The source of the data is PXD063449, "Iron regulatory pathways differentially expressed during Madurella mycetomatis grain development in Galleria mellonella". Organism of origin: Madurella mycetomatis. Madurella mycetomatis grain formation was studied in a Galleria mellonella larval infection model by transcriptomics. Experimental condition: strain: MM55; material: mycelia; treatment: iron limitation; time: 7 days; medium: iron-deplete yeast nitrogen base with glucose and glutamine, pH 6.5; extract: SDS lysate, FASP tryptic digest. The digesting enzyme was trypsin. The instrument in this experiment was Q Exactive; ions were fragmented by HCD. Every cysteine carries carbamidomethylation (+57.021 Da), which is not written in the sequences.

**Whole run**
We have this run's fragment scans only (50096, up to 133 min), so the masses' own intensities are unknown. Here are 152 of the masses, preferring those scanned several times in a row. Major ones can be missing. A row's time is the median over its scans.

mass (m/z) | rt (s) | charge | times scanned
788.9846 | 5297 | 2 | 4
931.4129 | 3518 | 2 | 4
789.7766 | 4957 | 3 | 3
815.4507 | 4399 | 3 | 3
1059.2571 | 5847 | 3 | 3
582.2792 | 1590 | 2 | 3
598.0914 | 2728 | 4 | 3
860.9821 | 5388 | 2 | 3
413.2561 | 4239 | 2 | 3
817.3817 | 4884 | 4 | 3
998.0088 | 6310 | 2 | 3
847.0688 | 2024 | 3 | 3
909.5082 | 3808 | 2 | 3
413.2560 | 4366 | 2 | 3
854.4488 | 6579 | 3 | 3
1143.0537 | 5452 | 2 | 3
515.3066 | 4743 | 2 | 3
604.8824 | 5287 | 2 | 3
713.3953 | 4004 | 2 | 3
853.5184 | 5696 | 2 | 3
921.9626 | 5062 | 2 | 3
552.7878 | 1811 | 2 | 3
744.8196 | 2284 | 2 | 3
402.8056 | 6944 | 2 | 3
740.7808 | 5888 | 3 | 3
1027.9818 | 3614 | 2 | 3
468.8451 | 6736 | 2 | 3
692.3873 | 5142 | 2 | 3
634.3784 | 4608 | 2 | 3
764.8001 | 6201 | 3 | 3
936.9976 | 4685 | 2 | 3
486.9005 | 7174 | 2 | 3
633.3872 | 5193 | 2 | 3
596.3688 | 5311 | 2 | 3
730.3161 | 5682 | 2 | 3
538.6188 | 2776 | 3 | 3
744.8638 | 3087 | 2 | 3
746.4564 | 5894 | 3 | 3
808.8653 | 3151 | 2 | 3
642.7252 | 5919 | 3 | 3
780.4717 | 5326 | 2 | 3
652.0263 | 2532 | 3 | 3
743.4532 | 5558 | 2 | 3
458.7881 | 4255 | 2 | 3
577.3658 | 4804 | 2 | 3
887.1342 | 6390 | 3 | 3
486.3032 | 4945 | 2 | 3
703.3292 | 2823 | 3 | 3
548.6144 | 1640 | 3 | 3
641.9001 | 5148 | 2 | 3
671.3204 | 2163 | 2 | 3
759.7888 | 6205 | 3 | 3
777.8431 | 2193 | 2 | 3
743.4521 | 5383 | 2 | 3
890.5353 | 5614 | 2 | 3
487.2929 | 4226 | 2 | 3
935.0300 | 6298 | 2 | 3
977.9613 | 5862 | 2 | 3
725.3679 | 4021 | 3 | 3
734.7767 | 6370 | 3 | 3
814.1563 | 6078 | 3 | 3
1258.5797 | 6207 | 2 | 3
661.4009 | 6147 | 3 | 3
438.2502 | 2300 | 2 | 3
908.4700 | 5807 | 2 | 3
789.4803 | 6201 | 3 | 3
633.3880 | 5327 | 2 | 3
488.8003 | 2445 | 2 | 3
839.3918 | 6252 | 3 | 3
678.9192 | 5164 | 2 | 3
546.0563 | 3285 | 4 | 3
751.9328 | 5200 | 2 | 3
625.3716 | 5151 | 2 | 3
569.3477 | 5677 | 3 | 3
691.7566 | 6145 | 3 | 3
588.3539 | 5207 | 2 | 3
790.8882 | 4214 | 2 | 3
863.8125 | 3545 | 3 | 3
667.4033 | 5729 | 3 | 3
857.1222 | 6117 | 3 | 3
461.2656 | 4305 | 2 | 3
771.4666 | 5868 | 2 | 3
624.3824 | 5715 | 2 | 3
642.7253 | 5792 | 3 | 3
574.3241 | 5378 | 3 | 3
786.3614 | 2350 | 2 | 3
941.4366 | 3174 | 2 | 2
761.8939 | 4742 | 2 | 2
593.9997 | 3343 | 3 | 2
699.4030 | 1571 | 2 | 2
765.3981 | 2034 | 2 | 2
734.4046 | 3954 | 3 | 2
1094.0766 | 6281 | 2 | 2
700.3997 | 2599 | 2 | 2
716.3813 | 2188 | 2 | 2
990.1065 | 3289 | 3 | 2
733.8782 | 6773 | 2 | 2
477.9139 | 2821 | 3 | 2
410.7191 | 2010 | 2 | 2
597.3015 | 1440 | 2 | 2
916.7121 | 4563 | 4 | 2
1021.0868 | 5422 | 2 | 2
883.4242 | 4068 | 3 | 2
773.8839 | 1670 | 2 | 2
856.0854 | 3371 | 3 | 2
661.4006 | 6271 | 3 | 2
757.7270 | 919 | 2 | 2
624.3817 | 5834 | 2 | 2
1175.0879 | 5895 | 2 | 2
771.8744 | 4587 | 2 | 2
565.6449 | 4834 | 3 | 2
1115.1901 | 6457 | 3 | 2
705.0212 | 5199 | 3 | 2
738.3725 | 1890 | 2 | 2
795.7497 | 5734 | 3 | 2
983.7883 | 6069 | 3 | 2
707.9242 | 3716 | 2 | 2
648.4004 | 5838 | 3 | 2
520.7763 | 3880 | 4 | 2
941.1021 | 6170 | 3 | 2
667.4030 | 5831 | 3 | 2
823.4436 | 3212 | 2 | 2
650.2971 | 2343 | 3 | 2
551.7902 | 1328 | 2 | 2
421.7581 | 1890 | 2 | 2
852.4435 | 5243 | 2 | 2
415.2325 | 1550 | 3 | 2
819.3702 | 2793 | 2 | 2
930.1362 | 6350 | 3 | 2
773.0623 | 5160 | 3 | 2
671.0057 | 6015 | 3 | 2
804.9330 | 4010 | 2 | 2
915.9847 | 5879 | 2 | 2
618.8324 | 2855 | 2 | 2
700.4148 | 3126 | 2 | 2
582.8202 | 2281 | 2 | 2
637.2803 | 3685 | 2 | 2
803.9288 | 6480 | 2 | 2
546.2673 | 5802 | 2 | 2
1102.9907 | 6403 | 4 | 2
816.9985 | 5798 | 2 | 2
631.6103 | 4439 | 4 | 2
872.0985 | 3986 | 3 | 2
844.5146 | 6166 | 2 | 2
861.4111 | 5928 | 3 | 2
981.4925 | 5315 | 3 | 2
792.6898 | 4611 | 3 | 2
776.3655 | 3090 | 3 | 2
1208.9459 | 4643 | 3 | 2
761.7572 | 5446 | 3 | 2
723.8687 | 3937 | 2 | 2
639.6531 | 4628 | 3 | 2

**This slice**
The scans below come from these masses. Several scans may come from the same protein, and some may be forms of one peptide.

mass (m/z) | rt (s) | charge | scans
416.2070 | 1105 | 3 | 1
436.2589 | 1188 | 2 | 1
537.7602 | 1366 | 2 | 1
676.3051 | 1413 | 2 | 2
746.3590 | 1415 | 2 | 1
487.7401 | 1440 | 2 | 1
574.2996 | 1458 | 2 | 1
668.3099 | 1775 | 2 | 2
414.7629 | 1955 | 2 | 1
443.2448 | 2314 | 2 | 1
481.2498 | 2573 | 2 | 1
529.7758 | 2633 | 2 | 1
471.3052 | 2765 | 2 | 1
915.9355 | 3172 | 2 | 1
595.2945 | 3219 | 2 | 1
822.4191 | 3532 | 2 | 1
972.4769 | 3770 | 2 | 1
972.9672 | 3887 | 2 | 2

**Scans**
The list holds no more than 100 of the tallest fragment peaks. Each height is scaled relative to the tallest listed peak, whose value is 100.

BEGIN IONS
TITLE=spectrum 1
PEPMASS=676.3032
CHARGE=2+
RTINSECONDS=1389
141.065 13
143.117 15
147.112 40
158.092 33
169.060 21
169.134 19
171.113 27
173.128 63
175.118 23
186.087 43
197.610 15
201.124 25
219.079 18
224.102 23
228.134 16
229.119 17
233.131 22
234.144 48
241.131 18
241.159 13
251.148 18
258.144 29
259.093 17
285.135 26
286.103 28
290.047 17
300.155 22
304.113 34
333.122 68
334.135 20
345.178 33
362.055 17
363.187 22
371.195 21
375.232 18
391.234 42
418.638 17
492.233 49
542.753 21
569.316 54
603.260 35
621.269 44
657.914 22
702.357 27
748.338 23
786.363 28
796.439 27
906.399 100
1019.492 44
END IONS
Peak annotations: 147.112 y1 +K; 234.144 y2 +S; 363.187 y3 +E; 492.233 y4 +E; 621.269 y5 +E; 906.399 y8 +GEV; 1019.492 y9 +L; 186.087 b2 +NA; 333.122 b3 +M(ox); 345.178 y3-H2O; 603.260 y5-H2O; 169.060 b2-NH3; 158.092 a2; 143.117 internal LG-CO; 171.113 internal LG; 201.124 internal EV-CO; 219.079 internal AM(ox); 229.119 internal EV; 259.093 internal EE; 300.155 internal LGE
Candidate sequences: {"NAM(ox)LGEVEEESK": "99%"}

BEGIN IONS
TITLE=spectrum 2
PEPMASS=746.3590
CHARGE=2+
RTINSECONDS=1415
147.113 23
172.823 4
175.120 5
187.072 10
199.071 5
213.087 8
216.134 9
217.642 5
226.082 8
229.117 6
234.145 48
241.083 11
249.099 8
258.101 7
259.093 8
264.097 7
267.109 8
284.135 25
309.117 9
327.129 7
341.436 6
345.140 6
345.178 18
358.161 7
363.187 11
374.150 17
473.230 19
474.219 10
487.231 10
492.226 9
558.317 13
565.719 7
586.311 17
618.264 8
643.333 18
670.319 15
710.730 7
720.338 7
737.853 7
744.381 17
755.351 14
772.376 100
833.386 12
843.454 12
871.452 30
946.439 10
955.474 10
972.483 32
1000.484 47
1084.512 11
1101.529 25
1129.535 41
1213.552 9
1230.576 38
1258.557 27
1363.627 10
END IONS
Relative to scan 1, the neutral mass is about 140.11 Da heavier. The peaks in common include that scan's y1, y2, y3 and y4. Moved by the same mass: scan 1's b3 to 473.230 (b4 here).
Peak annotations: 147.113 y1 +K; 234.145 y2 +S; 363.187 y3 +E; 492.226 y4 +E; 720.338 y6 +VE; 473.230 b4; 586.311 b5 +L; 643.333 b6 +G; 772.376 b7 +E; 871.452 b8 +V; 1000.484 b9 +E; 1129.535 b10 +E; 1258.557 b11 +E; 216.134 y2-H2O; 345.178 y3-H2O; 474.219 y4-H2O; 755.351 b7-NH3; 558.317 a5; 744.381 a7; 843.454 a8; 1101.529 a10; 1230.576 a11; 737.853 prec-NH3(2+); 187.072 internal GE; 229.117 internal EV; 241.083 internal EE-H2O; 259.093 internal EE; 358.161 internal EVE
Candidate sequences: {"RNAMLGEVEEESK": "99%"}

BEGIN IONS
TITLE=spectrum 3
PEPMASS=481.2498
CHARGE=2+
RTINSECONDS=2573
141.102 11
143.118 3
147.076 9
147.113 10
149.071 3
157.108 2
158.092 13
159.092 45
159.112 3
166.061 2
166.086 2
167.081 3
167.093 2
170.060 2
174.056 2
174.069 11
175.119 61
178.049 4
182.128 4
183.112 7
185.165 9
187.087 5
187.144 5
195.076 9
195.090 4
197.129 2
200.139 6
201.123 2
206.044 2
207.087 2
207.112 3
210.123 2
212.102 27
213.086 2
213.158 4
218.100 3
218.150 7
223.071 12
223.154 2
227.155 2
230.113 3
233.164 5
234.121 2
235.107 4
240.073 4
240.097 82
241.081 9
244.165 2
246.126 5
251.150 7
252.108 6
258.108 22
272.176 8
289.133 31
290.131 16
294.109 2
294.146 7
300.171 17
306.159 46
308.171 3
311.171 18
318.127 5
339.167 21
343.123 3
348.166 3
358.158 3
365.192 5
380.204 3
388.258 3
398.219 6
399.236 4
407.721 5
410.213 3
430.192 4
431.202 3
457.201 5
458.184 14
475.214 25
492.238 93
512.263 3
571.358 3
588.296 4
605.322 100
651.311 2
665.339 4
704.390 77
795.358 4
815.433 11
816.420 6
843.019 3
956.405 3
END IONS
Peak annotations: 175.119 y1 +R; 306.159 y2 +M; 492.238 y3 +W; 605.322 y4 +L; 704.390 y5 +V; 258.108 b2 +EQ; 157.108 y1-H2O; 158.092 y1-NH3; 289.133 y2-NH3; 475.214 y3-NH3; 588.296 y4-NH3; 240.097 b2-H2O; 241.081 b2-NH3; 339.167 b3-H2O; 230.113 a2; 185.165 internal VL-CO; 213.158 internal VL; 272.176 internal LW-CO; 290.131 internal WM-CO; 300.171 internal LW; 318.127 internal WM; 399.236 internal VLW; 159.092 Imm-W
Candidate sequences: {"EQVLWMR": "99%"}

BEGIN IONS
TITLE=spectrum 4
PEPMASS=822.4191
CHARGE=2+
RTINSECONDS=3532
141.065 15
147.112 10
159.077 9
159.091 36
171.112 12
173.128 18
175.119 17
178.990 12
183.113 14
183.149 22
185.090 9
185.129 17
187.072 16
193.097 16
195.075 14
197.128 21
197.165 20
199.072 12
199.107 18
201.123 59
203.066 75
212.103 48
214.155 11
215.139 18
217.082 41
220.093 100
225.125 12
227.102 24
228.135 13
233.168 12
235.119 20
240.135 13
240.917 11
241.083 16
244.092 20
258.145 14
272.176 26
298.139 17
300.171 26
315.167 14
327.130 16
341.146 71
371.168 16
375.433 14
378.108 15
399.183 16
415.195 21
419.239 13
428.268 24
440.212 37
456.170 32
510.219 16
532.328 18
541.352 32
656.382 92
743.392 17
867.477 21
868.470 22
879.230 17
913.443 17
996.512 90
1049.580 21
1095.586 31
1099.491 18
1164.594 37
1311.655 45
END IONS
Peak annotations: 220.093 y2 +SN; 428.268 b3 +KIW; 541.352 b4 +L; 656.382 b5 +D; 867.477 b7 +PN; 996.512 b8 +E; 1095.586 b9 +V; 1311.655 b11 +SE; 203.066 y2-NH3; 315.167 y3-H2O; 1164.594 b10-H2O; 327.130 internal DPN; 341.146 internal PNE; 159.091 Imm-W
Candidate sequences: {"KIWLDPNEVSEISN": "99%"}

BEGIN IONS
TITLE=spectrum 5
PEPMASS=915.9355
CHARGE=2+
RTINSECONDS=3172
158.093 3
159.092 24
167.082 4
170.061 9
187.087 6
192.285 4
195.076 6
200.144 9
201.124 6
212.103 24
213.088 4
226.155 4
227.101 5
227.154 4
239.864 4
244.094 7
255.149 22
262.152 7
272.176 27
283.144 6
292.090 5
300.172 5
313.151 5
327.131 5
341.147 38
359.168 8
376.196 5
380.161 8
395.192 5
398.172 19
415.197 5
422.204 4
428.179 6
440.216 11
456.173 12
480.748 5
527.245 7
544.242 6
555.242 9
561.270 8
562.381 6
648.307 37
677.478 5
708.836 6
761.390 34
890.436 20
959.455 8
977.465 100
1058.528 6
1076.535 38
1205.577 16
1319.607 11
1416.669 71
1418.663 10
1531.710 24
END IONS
Peak annotations: 262.152 y2 +SR; 376.196 y3 +N; 561.270 y5 +NA; 648.307 y6 +S; 761.390 y7 +I; 890.436 y8 +E; 977.465 y9 +S; 1076.535 y10 +V; 1205.577 y11 +E; 1319.607 y12 +N; 1416.669 y13 +P; 708.836 y13(2+); 1531.710 y14 +D; 300.172 b2 +WL; 415.197 b3 +D; 158.093 y1-NH3; 359.168 y3-NH3; 544.242 y5-NH3; 959.455 y9-H2O; 1058.528 y10-H2O; 272.176 a2; 201.124 internal IS; 212.103 internal PN; 213.088 internal DP; 244.094 internal NE; 327.131 internal DPN; 341.147 internal PNE; 440.216 internal LDPN; 456.173 internal DPNE; 527.245 internal PNEVS; 159.092 Imm-W
Candidate sequences: {"WLDPNEVSEISNANSR": "99%"}

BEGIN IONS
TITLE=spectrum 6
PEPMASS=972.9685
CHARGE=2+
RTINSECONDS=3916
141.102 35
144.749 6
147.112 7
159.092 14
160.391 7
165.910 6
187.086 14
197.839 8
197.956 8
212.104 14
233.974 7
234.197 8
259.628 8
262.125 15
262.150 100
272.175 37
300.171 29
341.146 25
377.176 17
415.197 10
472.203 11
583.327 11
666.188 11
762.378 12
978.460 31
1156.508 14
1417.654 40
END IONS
Peak annotations: 262.150 y2 +SR; 377.176 y3 +N(deam); 762.378 y7; 978.460 y9 +SE; 1417.654 y13; 300.171 b2 +IW; 272.175 a2; 212.104 internal PN; 341.146 internal PNE; 415.197 internal WLD; 159.092 Imm-W
Candidate sequences: {"IWLDPNEVSEISNAN(deam)SR": "90%"}

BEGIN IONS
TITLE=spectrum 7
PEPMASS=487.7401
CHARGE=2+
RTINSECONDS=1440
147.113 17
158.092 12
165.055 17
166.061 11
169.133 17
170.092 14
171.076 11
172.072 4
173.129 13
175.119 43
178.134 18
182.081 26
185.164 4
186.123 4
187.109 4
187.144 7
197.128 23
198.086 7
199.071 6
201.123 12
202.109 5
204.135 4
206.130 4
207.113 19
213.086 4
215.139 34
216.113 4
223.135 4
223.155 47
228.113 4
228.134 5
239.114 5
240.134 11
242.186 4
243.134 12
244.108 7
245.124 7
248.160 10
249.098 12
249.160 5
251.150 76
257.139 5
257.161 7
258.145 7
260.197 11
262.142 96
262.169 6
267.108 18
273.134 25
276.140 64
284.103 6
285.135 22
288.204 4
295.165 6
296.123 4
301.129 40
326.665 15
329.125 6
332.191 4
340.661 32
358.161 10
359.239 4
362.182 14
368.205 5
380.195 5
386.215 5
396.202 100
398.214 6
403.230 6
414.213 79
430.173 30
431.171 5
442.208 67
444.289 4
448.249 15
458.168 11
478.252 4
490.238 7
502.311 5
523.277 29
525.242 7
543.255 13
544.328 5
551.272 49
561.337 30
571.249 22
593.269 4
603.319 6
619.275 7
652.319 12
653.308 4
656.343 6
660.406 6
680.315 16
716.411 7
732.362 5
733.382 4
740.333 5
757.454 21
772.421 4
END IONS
Peak annotations: 182.081 y1 +Y; 295.165 y2 +L; 251.150 b2 +HL; 414.213 b3 +Y; 551.272 b4 +H; 276.140 b4(2+); 680.315 b5 +E; 340.661 b5(2+); 543.255 y4-H2O; 396.202 b3-H2O; 223.155 a2; 386.215 a3; 523.277 a4; 652.319 a5; 362.182 internal HEL-H2O; 380.195 internal HEL; 430.173 internal YHE
Candidate sequences: {"HLYHELY": "85%"}

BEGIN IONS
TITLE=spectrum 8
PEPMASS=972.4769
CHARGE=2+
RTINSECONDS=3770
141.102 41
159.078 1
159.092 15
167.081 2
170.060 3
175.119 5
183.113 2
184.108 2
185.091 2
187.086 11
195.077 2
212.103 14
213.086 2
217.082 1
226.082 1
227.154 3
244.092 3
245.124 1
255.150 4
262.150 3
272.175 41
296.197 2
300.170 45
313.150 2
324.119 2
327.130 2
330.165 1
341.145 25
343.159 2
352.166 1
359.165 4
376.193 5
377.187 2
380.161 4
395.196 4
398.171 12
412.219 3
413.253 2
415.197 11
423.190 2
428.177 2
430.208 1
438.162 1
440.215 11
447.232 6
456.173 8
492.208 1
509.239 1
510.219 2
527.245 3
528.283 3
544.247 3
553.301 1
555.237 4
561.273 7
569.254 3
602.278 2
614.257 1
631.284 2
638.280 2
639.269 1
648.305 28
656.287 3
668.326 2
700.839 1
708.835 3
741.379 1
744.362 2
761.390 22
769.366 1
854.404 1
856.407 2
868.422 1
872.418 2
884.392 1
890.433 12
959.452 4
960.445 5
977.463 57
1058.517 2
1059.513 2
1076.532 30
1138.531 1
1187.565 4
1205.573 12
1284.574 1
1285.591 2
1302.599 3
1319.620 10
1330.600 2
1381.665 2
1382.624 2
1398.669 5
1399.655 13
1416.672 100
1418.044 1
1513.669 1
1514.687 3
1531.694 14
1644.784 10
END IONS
Relative to scan 6, the neutral mass is about 0.98 Da lighter. The peaks in common include scan 6's b2 and y2. Moved by the same mass: scan 6's y3 to 376.193, y7 to 761.390, y9 to 977.463, y13 to 1416.672.
Peak annotations: 175.119 y1 +R; 262.150 y2 +S; 376.193 y3 +N; 447.232 y4 +A; 561.273 y5 +N; 648.305 y6 +S; 761.390 y7 +I; 890.433 y8 +E; 977.463 y9 +S; 1076.532 y10 +V; 1205.573 y11 +E; 1319.620 y12 +N; 1416.672 y13 +P; 708.835 y13(2+); 1531.694 y14 +D; 1644.784 y15 +L; 300.170 b2 +IW; 413.253 b3 +L; 528.283 b4 +D; 868.422 b7 +PNE; 245.124 y2-NH3; 359.165 y3-NH3; 430.208 y4-NH3; 544.247 y5-NH3; 631.284 y6-NH3; 744.362 y7-NH3; 872.418 y8-H2O; 959.452 y9-H2O; 960.445 y9-NH3; 1058.517 y10-H2O; 1059.513 y10-NH3; 1187.565 y11-H2O; 1302.599 y12-NH3; 1398.669 y13-H2O; 1399.655 y13-NH3; 1514.687 y14-NH3; 272.175 a2; 184.108 internal PN-CO; 185.091 internal DP-CO; 212.103 internal PN; 213.086 internal DP; 217.082 internal SE; 226.082 internal NE-H2O; 244.092 internal NE; 327.130 internal DPN; 330.165 internal SEI; 341.145 internal PNE; 343.159 internal NEV; 415.197 internal WLD; 440.215 internal LDPN; 456.173 internal DPNE; 527.245 internal PNEVS; 656.287 internal PNEVSE; 159.092 Imm-W
Candidate sequences: {"IWLDPNEVSEISNANSR": "99%"}

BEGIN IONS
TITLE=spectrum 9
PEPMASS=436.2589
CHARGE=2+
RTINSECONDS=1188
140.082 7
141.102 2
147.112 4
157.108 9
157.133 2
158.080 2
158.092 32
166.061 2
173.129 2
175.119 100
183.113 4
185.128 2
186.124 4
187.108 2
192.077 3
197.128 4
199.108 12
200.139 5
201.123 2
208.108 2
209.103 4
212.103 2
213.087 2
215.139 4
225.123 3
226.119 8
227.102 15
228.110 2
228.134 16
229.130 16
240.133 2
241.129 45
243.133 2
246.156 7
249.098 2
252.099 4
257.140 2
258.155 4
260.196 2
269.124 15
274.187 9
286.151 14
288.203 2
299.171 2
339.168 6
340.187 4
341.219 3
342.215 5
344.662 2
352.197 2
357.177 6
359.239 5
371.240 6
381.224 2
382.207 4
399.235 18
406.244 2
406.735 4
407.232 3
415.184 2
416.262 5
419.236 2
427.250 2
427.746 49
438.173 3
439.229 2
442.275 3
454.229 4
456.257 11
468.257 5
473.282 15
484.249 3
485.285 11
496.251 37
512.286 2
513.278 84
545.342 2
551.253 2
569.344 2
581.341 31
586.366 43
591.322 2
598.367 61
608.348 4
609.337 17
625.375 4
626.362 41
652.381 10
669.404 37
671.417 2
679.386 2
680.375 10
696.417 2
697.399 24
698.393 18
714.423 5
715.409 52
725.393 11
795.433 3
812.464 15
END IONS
Peak annotations: 175.119 y1 +R; 246.156 y2 +A; 359.239 y3 +L; 473.282 y4 +N; 586.366 y5 +L; 715.409 y6 +E; 286.151 b2 +RE; 399.235 b3 +L; 513.278 b4 +N; 257.140 b4(2+); 626.362 b5 +L; 697.399 b6 +A; 157.108 y1-H2O; 158.092 y1-NH3; 229.130 y2-NH3; 342.215 y3-NH3; 456.257 y4-NH3; 569.344 y5-NH3; 269.124 b2-NH3; 381.224 b3-H2O; 382.207 b3-NH3; 496.251 b4-NH3; 608.348 b5-H2O; 609.337 b5-NH3; 679.386 b6-H2O; 680.375 b6-NH3; 258.155 a2; 371.240 a3; 485.285 a4; 598.367 a5; 669.404 a6; 427.250 prec-H2O(2+); 427.746 prec-NH3(2+); 157.133 internal LA-CO; 185.128 internal LA; 200.139 internal LN-CO; 215.139 internal EL-CO; 225.123 internal EL-H2O; 228.134 internal LN; 243.133 internal EL; 299.171 internal NLA; 339.168 internal ELN-H2O; 341.219 internal LNL; 357.177 internal ELN
Candidate sequences: {"RELNLAR": "99%"}

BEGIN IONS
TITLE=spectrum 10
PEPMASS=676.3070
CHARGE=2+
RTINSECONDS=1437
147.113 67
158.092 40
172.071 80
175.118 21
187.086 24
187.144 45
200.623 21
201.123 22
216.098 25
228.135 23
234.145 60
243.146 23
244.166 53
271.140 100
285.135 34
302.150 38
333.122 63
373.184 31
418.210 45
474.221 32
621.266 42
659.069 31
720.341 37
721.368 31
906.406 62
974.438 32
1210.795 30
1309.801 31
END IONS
The same precursor as scan 1. The peaks in common include that scan's b3, y1, y2 and y8.
Peak annotations: 147.113 y1 +K; 234.145 y2 +S; 720.341 y6; 906.406 y8 +GE; 333.122 b3 +NAM(ox); 474.221 y4-H2O; 158.092 a2
Candidate sequences: {"NAM(ox)LGEVEEESK": "99%"}

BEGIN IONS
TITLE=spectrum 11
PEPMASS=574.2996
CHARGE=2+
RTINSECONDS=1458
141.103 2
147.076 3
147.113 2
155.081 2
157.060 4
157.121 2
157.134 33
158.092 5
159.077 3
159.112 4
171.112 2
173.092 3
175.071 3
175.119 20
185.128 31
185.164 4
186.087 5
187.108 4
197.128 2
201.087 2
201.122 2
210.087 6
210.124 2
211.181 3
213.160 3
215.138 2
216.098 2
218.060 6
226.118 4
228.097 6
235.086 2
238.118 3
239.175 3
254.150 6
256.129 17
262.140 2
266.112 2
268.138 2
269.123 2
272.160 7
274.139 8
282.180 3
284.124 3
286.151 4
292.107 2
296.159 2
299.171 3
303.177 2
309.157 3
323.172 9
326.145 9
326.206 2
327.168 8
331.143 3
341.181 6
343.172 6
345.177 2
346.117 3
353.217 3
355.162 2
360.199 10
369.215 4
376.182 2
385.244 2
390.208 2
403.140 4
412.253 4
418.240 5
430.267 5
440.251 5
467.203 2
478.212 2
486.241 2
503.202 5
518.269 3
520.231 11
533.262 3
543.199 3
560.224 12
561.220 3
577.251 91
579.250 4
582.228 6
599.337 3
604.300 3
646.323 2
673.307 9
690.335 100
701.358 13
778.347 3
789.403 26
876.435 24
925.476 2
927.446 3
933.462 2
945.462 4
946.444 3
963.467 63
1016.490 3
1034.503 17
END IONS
Peak annotations: 175.119 y1 +R; 303.177 y2 +Q; 360.199 y3 +G; 520.231 y4 +C; 577.251 y5 +G; 690.335 y6 +L; 789.403 y7 +V; 876.435 y8 +S; 963.467 y9 +S; 1034.503 y10 +A; 185.128 b2 +LA; 272.160 b3 +S; 158.092 y1-NH3; 286.151 y2-NH3; 343.172 y3-NH3; 503.202 y4-NH3; 560.224 y5-NH3; 673.307 y6-NH3; 945.462 y9-H2O; 946.444 y9-NH3; 1016.490 y10-H2O; 254.150 b3-H2O; 341.181 b4-H2O; 440.251 b5-H2O; 157.134 a2; 147.076 internal SS-CO; 157.060 internal SS-H2O; 159.077 internal AS; 159.112 internal SV-CO; 171.112 internal LG; 175.071 internal SS; 185.164 internal VL-CO; 186.087 internal GQ; 187.108 internal SV; 213.160 internal VL; 218.060 internal GC; 256.129 internal SSV-H2O; 274.139 internal SSV; 331.143 internal LGC; 345.177 internal ASSV; 346.117 internal CGQ; 403.140 internal GCGQ
Candidate sequences: {"LASSVLGCGQR": "99%"}

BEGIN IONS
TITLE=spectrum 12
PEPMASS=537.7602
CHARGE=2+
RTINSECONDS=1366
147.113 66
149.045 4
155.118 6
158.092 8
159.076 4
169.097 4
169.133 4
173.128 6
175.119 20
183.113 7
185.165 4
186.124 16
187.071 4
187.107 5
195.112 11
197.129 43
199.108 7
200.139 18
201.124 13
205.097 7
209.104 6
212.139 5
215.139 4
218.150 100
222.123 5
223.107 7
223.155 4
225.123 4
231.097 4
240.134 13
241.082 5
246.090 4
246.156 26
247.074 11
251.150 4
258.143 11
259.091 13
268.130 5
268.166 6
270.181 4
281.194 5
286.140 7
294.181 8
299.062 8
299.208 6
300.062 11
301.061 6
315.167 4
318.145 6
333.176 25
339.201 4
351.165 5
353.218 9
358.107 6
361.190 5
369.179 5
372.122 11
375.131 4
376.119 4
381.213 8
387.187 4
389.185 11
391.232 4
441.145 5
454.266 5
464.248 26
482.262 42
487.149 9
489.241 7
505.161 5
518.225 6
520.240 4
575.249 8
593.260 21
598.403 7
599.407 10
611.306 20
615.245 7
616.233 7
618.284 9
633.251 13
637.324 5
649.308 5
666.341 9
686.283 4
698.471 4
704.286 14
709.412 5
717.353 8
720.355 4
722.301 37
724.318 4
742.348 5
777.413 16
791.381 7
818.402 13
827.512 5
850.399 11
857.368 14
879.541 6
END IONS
Peak annotations: 147.113 y1 +K; 218.150 y2 +A; 333.176 y3 +D; 593.260 y5 +EM; 722.301 y6 +E; 850.399 y7 +K; 225.123 b2 +(pyro)-QI; 353.218 b3 +K; 482.262 b4 +E; 611.306 b5 +E; 742.348 b6 +M; 857.368 b7 +D; 200.139 y2-H2O; 201.124 y2-NH3; 315.167 y3-H2O; 575.249 y5-H2O; 704.286 y6-H2O; 464.248 b4-H2O; 197.129 a2; 454.266 a4; 159.076 internal DA-CO; 187.071 internal DA; 231.097 internal EE-CO; 240.134 internal KE-H2O; 241.082 internal EE-H2O; 247.074 internal MD; 258.143 internal KE; 259.091 internal EE; 358.107 internal EMD-H2O; 369.179 internal KEE-H2O; 376.119 internal EMD; 387.187 internal KEE; 505.161 internal EEMD; 518.225 internal KEEM
Candidate sequences: {"(pyro)-QIKEEMDAK": "99%"}

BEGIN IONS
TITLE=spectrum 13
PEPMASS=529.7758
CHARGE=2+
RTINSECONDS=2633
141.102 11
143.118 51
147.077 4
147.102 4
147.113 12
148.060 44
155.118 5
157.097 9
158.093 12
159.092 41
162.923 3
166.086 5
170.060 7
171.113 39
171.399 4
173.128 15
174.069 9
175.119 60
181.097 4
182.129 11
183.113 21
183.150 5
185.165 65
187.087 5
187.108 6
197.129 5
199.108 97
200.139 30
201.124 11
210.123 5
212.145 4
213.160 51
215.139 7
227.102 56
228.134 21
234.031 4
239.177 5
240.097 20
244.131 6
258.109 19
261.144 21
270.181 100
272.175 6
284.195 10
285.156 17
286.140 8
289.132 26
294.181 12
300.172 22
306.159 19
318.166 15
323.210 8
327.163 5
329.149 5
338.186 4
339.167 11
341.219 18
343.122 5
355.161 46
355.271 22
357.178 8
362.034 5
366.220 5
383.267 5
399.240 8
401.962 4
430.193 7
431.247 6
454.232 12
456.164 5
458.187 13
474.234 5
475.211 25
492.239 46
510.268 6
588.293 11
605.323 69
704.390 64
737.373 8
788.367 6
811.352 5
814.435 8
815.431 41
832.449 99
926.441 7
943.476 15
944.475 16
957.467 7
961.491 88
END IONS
Relative to scan 3, the neutral mass is about 97.05 Da heavier. Shared peaks include that scan's y1, y2, y3, y4 and y5. Shifted by that mass: that scan's b2 to 355.161 (b3 here).
Peak annotations: 175.119 y1 +R; 306.159 y2 +M; 492.239 y3 +W; 605.323 y4 +L; 704.390 y5 +V; 832.449 y6 +Q; 961.491 y7 +E; 227.102 b2 +PE; 355.161 b3 +Q; 454.232 b4 +V; 158.093 y1-NH3; 289.132 y2-NH3; 475.211 y3-NH3; 588.293 y4-NH3; 815.431 y6-NH3; 943.476 y7-H2O; 199.108 a2; 327.163 a3; 185.165 internal VL-CO; 200.139 internal QV-CO; 213.160 internal VL; 228.134 internal QV; 240.097 internal EQ-H2O; 258.109 internal EQ; 272.175 internal LW-CO; 300.172 internal LW; 339.167 internal EQV-H2O; 341.219 internal QVL; 357.178 internal EQV; 399.240 internal VLW; 159.092 Imm-W; 944.475 y7-H2O isotope
Candidate sequences: {"PEQVLWMR": "99%"}

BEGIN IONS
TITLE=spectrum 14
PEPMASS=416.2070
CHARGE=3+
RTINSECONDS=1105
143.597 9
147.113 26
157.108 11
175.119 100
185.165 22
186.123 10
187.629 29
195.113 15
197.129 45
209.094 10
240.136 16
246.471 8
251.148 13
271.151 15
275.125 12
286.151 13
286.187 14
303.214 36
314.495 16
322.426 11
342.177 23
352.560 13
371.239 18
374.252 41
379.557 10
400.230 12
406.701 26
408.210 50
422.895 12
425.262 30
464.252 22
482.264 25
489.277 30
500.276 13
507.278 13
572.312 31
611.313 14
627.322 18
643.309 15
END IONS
Peak annotations: 175.119 y1 +R; 303.214 y2 +K; 374.252 y3 +A; 187.629 y3(2+); 489.277 y4 +D; 482.264 b4; 157.108 y1-H2O; 286.187 y2-NH3; 143.597 y2-NH3(2+); 572.312 y5-CH4SO; 464.252 b4-H2O; 197.129 a2
Candidate sequences: {"(pyro)-QIKEEM(ox)DAKR": "80%"}

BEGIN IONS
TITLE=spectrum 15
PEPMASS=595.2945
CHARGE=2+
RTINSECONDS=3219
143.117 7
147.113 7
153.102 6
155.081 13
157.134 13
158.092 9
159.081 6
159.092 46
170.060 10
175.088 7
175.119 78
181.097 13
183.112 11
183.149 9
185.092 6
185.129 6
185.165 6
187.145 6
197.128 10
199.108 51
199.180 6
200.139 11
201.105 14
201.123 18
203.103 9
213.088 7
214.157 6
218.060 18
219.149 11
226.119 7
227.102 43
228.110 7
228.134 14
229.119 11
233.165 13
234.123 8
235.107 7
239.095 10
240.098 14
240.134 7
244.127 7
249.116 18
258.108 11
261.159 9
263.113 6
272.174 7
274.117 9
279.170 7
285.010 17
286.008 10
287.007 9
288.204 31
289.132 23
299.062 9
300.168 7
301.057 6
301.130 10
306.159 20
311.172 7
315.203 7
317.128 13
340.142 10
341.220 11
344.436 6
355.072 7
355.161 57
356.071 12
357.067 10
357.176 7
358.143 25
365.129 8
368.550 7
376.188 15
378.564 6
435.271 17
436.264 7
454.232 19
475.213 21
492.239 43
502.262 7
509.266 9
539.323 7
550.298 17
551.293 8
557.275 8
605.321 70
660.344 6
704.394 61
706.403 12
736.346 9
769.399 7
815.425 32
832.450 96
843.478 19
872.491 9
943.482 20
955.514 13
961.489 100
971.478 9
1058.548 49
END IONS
Relative to scan 13, the neutral mass is about 131.04 Da heavier. Recurring here: that scan's y1, y2, y3, y4, y5, y6 and y7. Moved by the same mass: that scan's b2 to 358.143 (b3 here).
Peak annotations: 175.119 y1 +R; 306.159 y2 +M; 492.239 y3 +W; 605.321 y4 +L; 704.394 y5 +V; 832.450 y6 +Q; 961.489 y7 +E; 1058.548 y8 +P; 358.143 b3 +MPE; 158.092 y1-NH3; 289.132 y2-NH3; 475.213 y3-NH3; 815.425 y6-NH3; 943.482 y7-H2O; 201.105 a2; 199.108 internal PE-CO; 200.139 internal QV-CO; 227.102 internal PE; 228.134 internal QV; 240.098 internal EQ-H2O; 258.108 internal EQ; 272.174 internal LW-CO; 300.168 internal LW; 341.220 internal QVL; 355.161 internal PEQ; 357.176 internal EQV; 454.232 internal PEQV; 159.092 Imm-W
Candidate sequences: {"MPEQVLWMR": "99%"}

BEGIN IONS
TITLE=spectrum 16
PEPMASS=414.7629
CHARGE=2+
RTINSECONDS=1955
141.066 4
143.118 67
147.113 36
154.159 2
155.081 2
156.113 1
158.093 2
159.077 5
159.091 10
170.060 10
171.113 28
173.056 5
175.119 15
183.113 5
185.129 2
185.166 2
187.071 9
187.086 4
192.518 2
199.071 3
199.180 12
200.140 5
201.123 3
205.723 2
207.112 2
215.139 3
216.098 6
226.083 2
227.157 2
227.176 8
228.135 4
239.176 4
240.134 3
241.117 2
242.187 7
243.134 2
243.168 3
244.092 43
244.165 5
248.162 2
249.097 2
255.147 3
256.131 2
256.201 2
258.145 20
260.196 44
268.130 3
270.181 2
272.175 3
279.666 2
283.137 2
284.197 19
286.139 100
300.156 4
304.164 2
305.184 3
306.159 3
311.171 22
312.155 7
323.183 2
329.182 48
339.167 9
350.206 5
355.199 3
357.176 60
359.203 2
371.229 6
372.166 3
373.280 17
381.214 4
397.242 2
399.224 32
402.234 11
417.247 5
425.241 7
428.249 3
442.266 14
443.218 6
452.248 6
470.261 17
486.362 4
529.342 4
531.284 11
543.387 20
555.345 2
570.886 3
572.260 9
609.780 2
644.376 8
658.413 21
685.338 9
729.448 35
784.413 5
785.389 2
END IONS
Peak annotations: 147.113 y1 +K; 260.196 y2 +I; 373.280 y3 +I; 486.362 y4 +L; 543.387 y5 +G; 658.413 y6 +D; 729.448 y7 +A; 171.113 b2 +VA; 286.139 b3 +D; 242.187 y2-H2O; 243.168 y2-NH3; 268.130 b3-H2O; 143.118 a2; 258.145 a3; 159.077 internal AD-CO; 173.056 internal DG; 187.071 internal AD; 199.180 internal LI-CO; 227.176 internal LI; 244.092 internal ADG; 284.197 internal GLI; 357.176 internal ADGL; 399.224 internal DGLI
Candidate sequences: {"VADGLIIK": "99%"}

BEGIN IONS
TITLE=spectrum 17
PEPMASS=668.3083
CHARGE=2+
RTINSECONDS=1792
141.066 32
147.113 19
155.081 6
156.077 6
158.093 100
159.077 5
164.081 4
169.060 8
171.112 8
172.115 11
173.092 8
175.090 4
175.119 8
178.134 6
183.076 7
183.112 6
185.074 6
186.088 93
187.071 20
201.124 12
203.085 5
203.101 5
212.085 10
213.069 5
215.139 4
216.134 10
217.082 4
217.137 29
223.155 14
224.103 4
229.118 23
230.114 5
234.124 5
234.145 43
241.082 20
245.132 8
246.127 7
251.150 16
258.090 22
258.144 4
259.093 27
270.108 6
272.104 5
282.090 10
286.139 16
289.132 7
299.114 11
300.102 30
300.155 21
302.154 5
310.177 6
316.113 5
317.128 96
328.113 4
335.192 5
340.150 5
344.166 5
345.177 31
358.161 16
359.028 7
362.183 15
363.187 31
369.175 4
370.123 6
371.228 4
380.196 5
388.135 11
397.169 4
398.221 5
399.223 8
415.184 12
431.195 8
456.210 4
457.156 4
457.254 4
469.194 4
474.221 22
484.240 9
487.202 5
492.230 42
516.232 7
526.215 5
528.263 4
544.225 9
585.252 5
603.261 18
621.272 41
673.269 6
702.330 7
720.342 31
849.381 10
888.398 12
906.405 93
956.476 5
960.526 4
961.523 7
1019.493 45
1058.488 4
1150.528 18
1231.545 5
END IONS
Compared with scan 1, the neutral mass is about 15.99 Da lighter. Recurring here: that scan's b2, y1, y2, y3, y4, y5, y8 and y9. Shifted by that mass: that scan's b3 to 317.128.
Peak annotations: 147.113 y1 +K; 234.145 y2 +S; 363.187 y3 +E; 492.230 y4 +E; 621.272 y5 +E; 720.342 y6 +V; 849.381 y7 +E; 906.405 y8 +G; 1019.493 y9 +L; 1150.528 y10 +M; 186.088 b2 +NA; 317.128 b3 +M; 216.134 y2-H2O; 345.177 y3-H2O; 474.221 y4-H2O; 603.261 y5-H2O; 702.330 y6-H2O; 888.398 y8-H2O; 169.060 b2-NH3; 299.114 b3-H2O; 300.102 b3-NH3; 158.093 a2; 289.132 a3; 159.077 internal GE-CO; 171.112 internal LG; 175.090 internal AM-CO; 187.071 internal GE; 201.124 internal EV-CO; 203.085 internal AM; 217.082 internal ES; 217.137 internal ML-CO; 229.118 internal EV; 241.082 internal EE-H2O; 245.132 internal ML; 259.093 internal EE; 286.139 internal GEV; 300.155 internal LGE; 302.154 internal MLG; 340.150 internal EVE-H2O; 358.161 internal EVE; 370.123 internal EEE-H2O; 388.135 internal EEE; 399.223 internal LGEV; 415.184 internal GEVE; 431.195 internal MLGE; 487.202 internal EVEE
Candidate sequences: {"NAMLGEVEEESK": "99%"}

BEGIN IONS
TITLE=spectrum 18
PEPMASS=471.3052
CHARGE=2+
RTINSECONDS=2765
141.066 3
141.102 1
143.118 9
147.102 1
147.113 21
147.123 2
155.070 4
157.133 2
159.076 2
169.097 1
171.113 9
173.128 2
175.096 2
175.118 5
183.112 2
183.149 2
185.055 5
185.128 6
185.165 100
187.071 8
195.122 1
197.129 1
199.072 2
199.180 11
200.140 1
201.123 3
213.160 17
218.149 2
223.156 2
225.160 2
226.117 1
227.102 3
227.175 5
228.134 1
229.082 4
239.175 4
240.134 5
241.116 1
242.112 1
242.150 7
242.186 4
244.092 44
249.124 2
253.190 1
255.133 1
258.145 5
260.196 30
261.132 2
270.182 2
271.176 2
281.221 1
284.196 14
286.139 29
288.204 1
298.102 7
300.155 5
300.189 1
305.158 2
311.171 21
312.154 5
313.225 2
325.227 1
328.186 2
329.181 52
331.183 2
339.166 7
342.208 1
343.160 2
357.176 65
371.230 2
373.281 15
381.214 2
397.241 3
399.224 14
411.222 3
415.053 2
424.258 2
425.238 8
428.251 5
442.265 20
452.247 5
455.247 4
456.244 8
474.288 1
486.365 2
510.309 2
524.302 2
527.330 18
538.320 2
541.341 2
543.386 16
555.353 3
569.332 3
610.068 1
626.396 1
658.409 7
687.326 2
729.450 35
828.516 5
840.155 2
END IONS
Against scan 16, this peptide measures about 113.08 Da heavier. Shared peaks include scan 16's y1, y2, y3, y4, y5, y6 and y7. Moved by the same mass: scan 16's b2 to 284.196 (b3 here), b3 to 399.224 (b4 here).
Peak annotations: 147.113 y1 +K; 260.196 y2 +I; 373.281 y3 +I; 486.365 y4 +L; 543.386 y5 +G; 658.409 y6 +D; 729.450 y7 +A; 828.516 y8 +V; 213.160 b2 +LV; 284.196 b3 +A; 399.224 b4 +D; 456.244 b5 +G; 569.332 b6 +L; 242.186 y2-H2O; 381.214 b4-H2O; 185.165 a2; 371.230 a4; 428.251 a5; 244.092 internal ADG; 286.139 internal VAD; 343.160 internal VADG; 357.176 internal ADGL
Candidate sequences: {"LVADGLIIK": "99%"}

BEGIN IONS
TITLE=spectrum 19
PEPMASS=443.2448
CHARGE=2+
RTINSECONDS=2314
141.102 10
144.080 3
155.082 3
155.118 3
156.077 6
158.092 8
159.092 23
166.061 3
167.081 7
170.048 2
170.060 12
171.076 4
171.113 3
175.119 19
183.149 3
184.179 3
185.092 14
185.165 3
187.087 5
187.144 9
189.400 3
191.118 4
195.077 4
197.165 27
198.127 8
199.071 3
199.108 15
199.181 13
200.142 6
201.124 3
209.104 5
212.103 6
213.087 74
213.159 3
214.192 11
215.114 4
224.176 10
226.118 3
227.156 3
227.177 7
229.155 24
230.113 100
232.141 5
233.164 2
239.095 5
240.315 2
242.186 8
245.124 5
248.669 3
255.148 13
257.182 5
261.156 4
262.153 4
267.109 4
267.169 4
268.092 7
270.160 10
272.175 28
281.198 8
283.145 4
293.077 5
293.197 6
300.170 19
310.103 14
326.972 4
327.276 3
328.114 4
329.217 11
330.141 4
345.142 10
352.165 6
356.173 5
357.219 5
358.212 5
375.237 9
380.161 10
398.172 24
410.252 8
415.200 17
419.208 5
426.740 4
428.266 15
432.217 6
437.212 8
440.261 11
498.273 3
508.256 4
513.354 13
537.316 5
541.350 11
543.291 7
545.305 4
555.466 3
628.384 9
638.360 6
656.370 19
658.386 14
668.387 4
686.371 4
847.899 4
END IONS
Against scan 4, this peptide measures about 758.35 Da lighter. Recurring here: scan 4's b3, b4 and b5.
Peak annotations: 230.113 y2 +PN; 345.142 y3 +D; 242.186 b2 +KI; 428.266 b3 +W; 541.350 b4 +L; 656.370 b5 +D; 212.103 y2-H2O; 213.087 y2-NH3; 328.114 y3-NH3; 224.176 b2-H2O; 410.252 b3-H2O; 638.360 b5-H2O; 214.192 a2; 513.354 a4; 628.384 a5; 415.200 internal WLD; 159.092 Imm-W
Candidate sequences: {"KIWLDPN": "80%"}

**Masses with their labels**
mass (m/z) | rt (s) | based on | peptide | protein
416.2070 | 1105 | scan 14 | (pyro)-QIKEEM(ox)DAKR (uncertain) | Ribosomal protein L19 (A0A175WD33), if the peptide is right
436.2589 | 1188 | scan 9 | RELNLAR | Ribosomal protein L19 (A0A175WD33)
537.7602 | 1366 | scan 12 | (pyro)-QIKEEMDAK | Ribosomal protein L19 (A0A175WD33)
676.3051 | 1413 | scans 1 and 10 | NAM(ox)LGEVEEESK | Ribosomal protein L19 (A0A175WD33)
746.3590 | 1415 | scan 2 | RNAMLGEVEEESK | Ribosomal protein L19 (A0A175WD33)
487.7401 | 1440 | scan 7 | HLYHELY | Ribosomal protein L19 (A0A175WD33)
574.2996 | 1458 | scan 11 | LASSVLGCGQR | Ribosomal protein L19 (A0A175WD33)
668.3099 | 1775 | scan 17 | NAMLGEVEEESK | Ribosomal protein L19 (A0A175WD33)
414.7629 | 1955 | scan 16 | VADGLIIK | Ribosomal protein L19 (A0A175WD33)
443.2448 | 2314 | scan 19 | KIWLDPN (uncertain) | Ribosomal protein L19 (A0A175WD33), if the peptide is right
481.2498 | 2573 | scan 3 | EQVLWMR | Ribosomal protein L19 (A0A175WD33)
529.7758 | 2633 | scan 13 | PEQVLWMR | Ribosomal protein L19 (A0A175WD33)
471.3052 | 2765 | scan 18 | LVADGLIIK | Ribosomal protein L19 (A0A175WD33)
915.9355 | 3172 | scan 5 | WLDPNEVSEISNANSR | Ribosomal protein L19 (A0A175WD33)
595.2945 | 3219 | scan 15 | MPEQVLWMR | Ribosomal protein L19 (A0A175WD33)
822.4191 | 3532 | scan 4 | KIWLDPNEVSEISN | Ribosomal protein L19 (A0A175WD33)
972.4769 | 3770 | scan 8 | IWLDPNEVSEISNANSR | Ribosomal protein L19 (A0A175WD33)
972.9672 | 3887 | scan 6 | IWLDPNEVSEISNAN(deam)SR | Ribosomal protein L19 (A0A175WD33)

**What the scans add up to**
- Scans 1, 2, 3, 4, 5, 6, 7, 8, 9, 10, 11, 12, 13, 15, 16, 17 and 18: 14 peptides of Ribosomal protein L19 (MMYC01_202658, A0A175WD33). These scans cover residues 28-56, 62-70, 82-88, 107-115, 136-142, 172-180 and 199-211 of its 211 residues. Scans 14 and 19 may belong here too.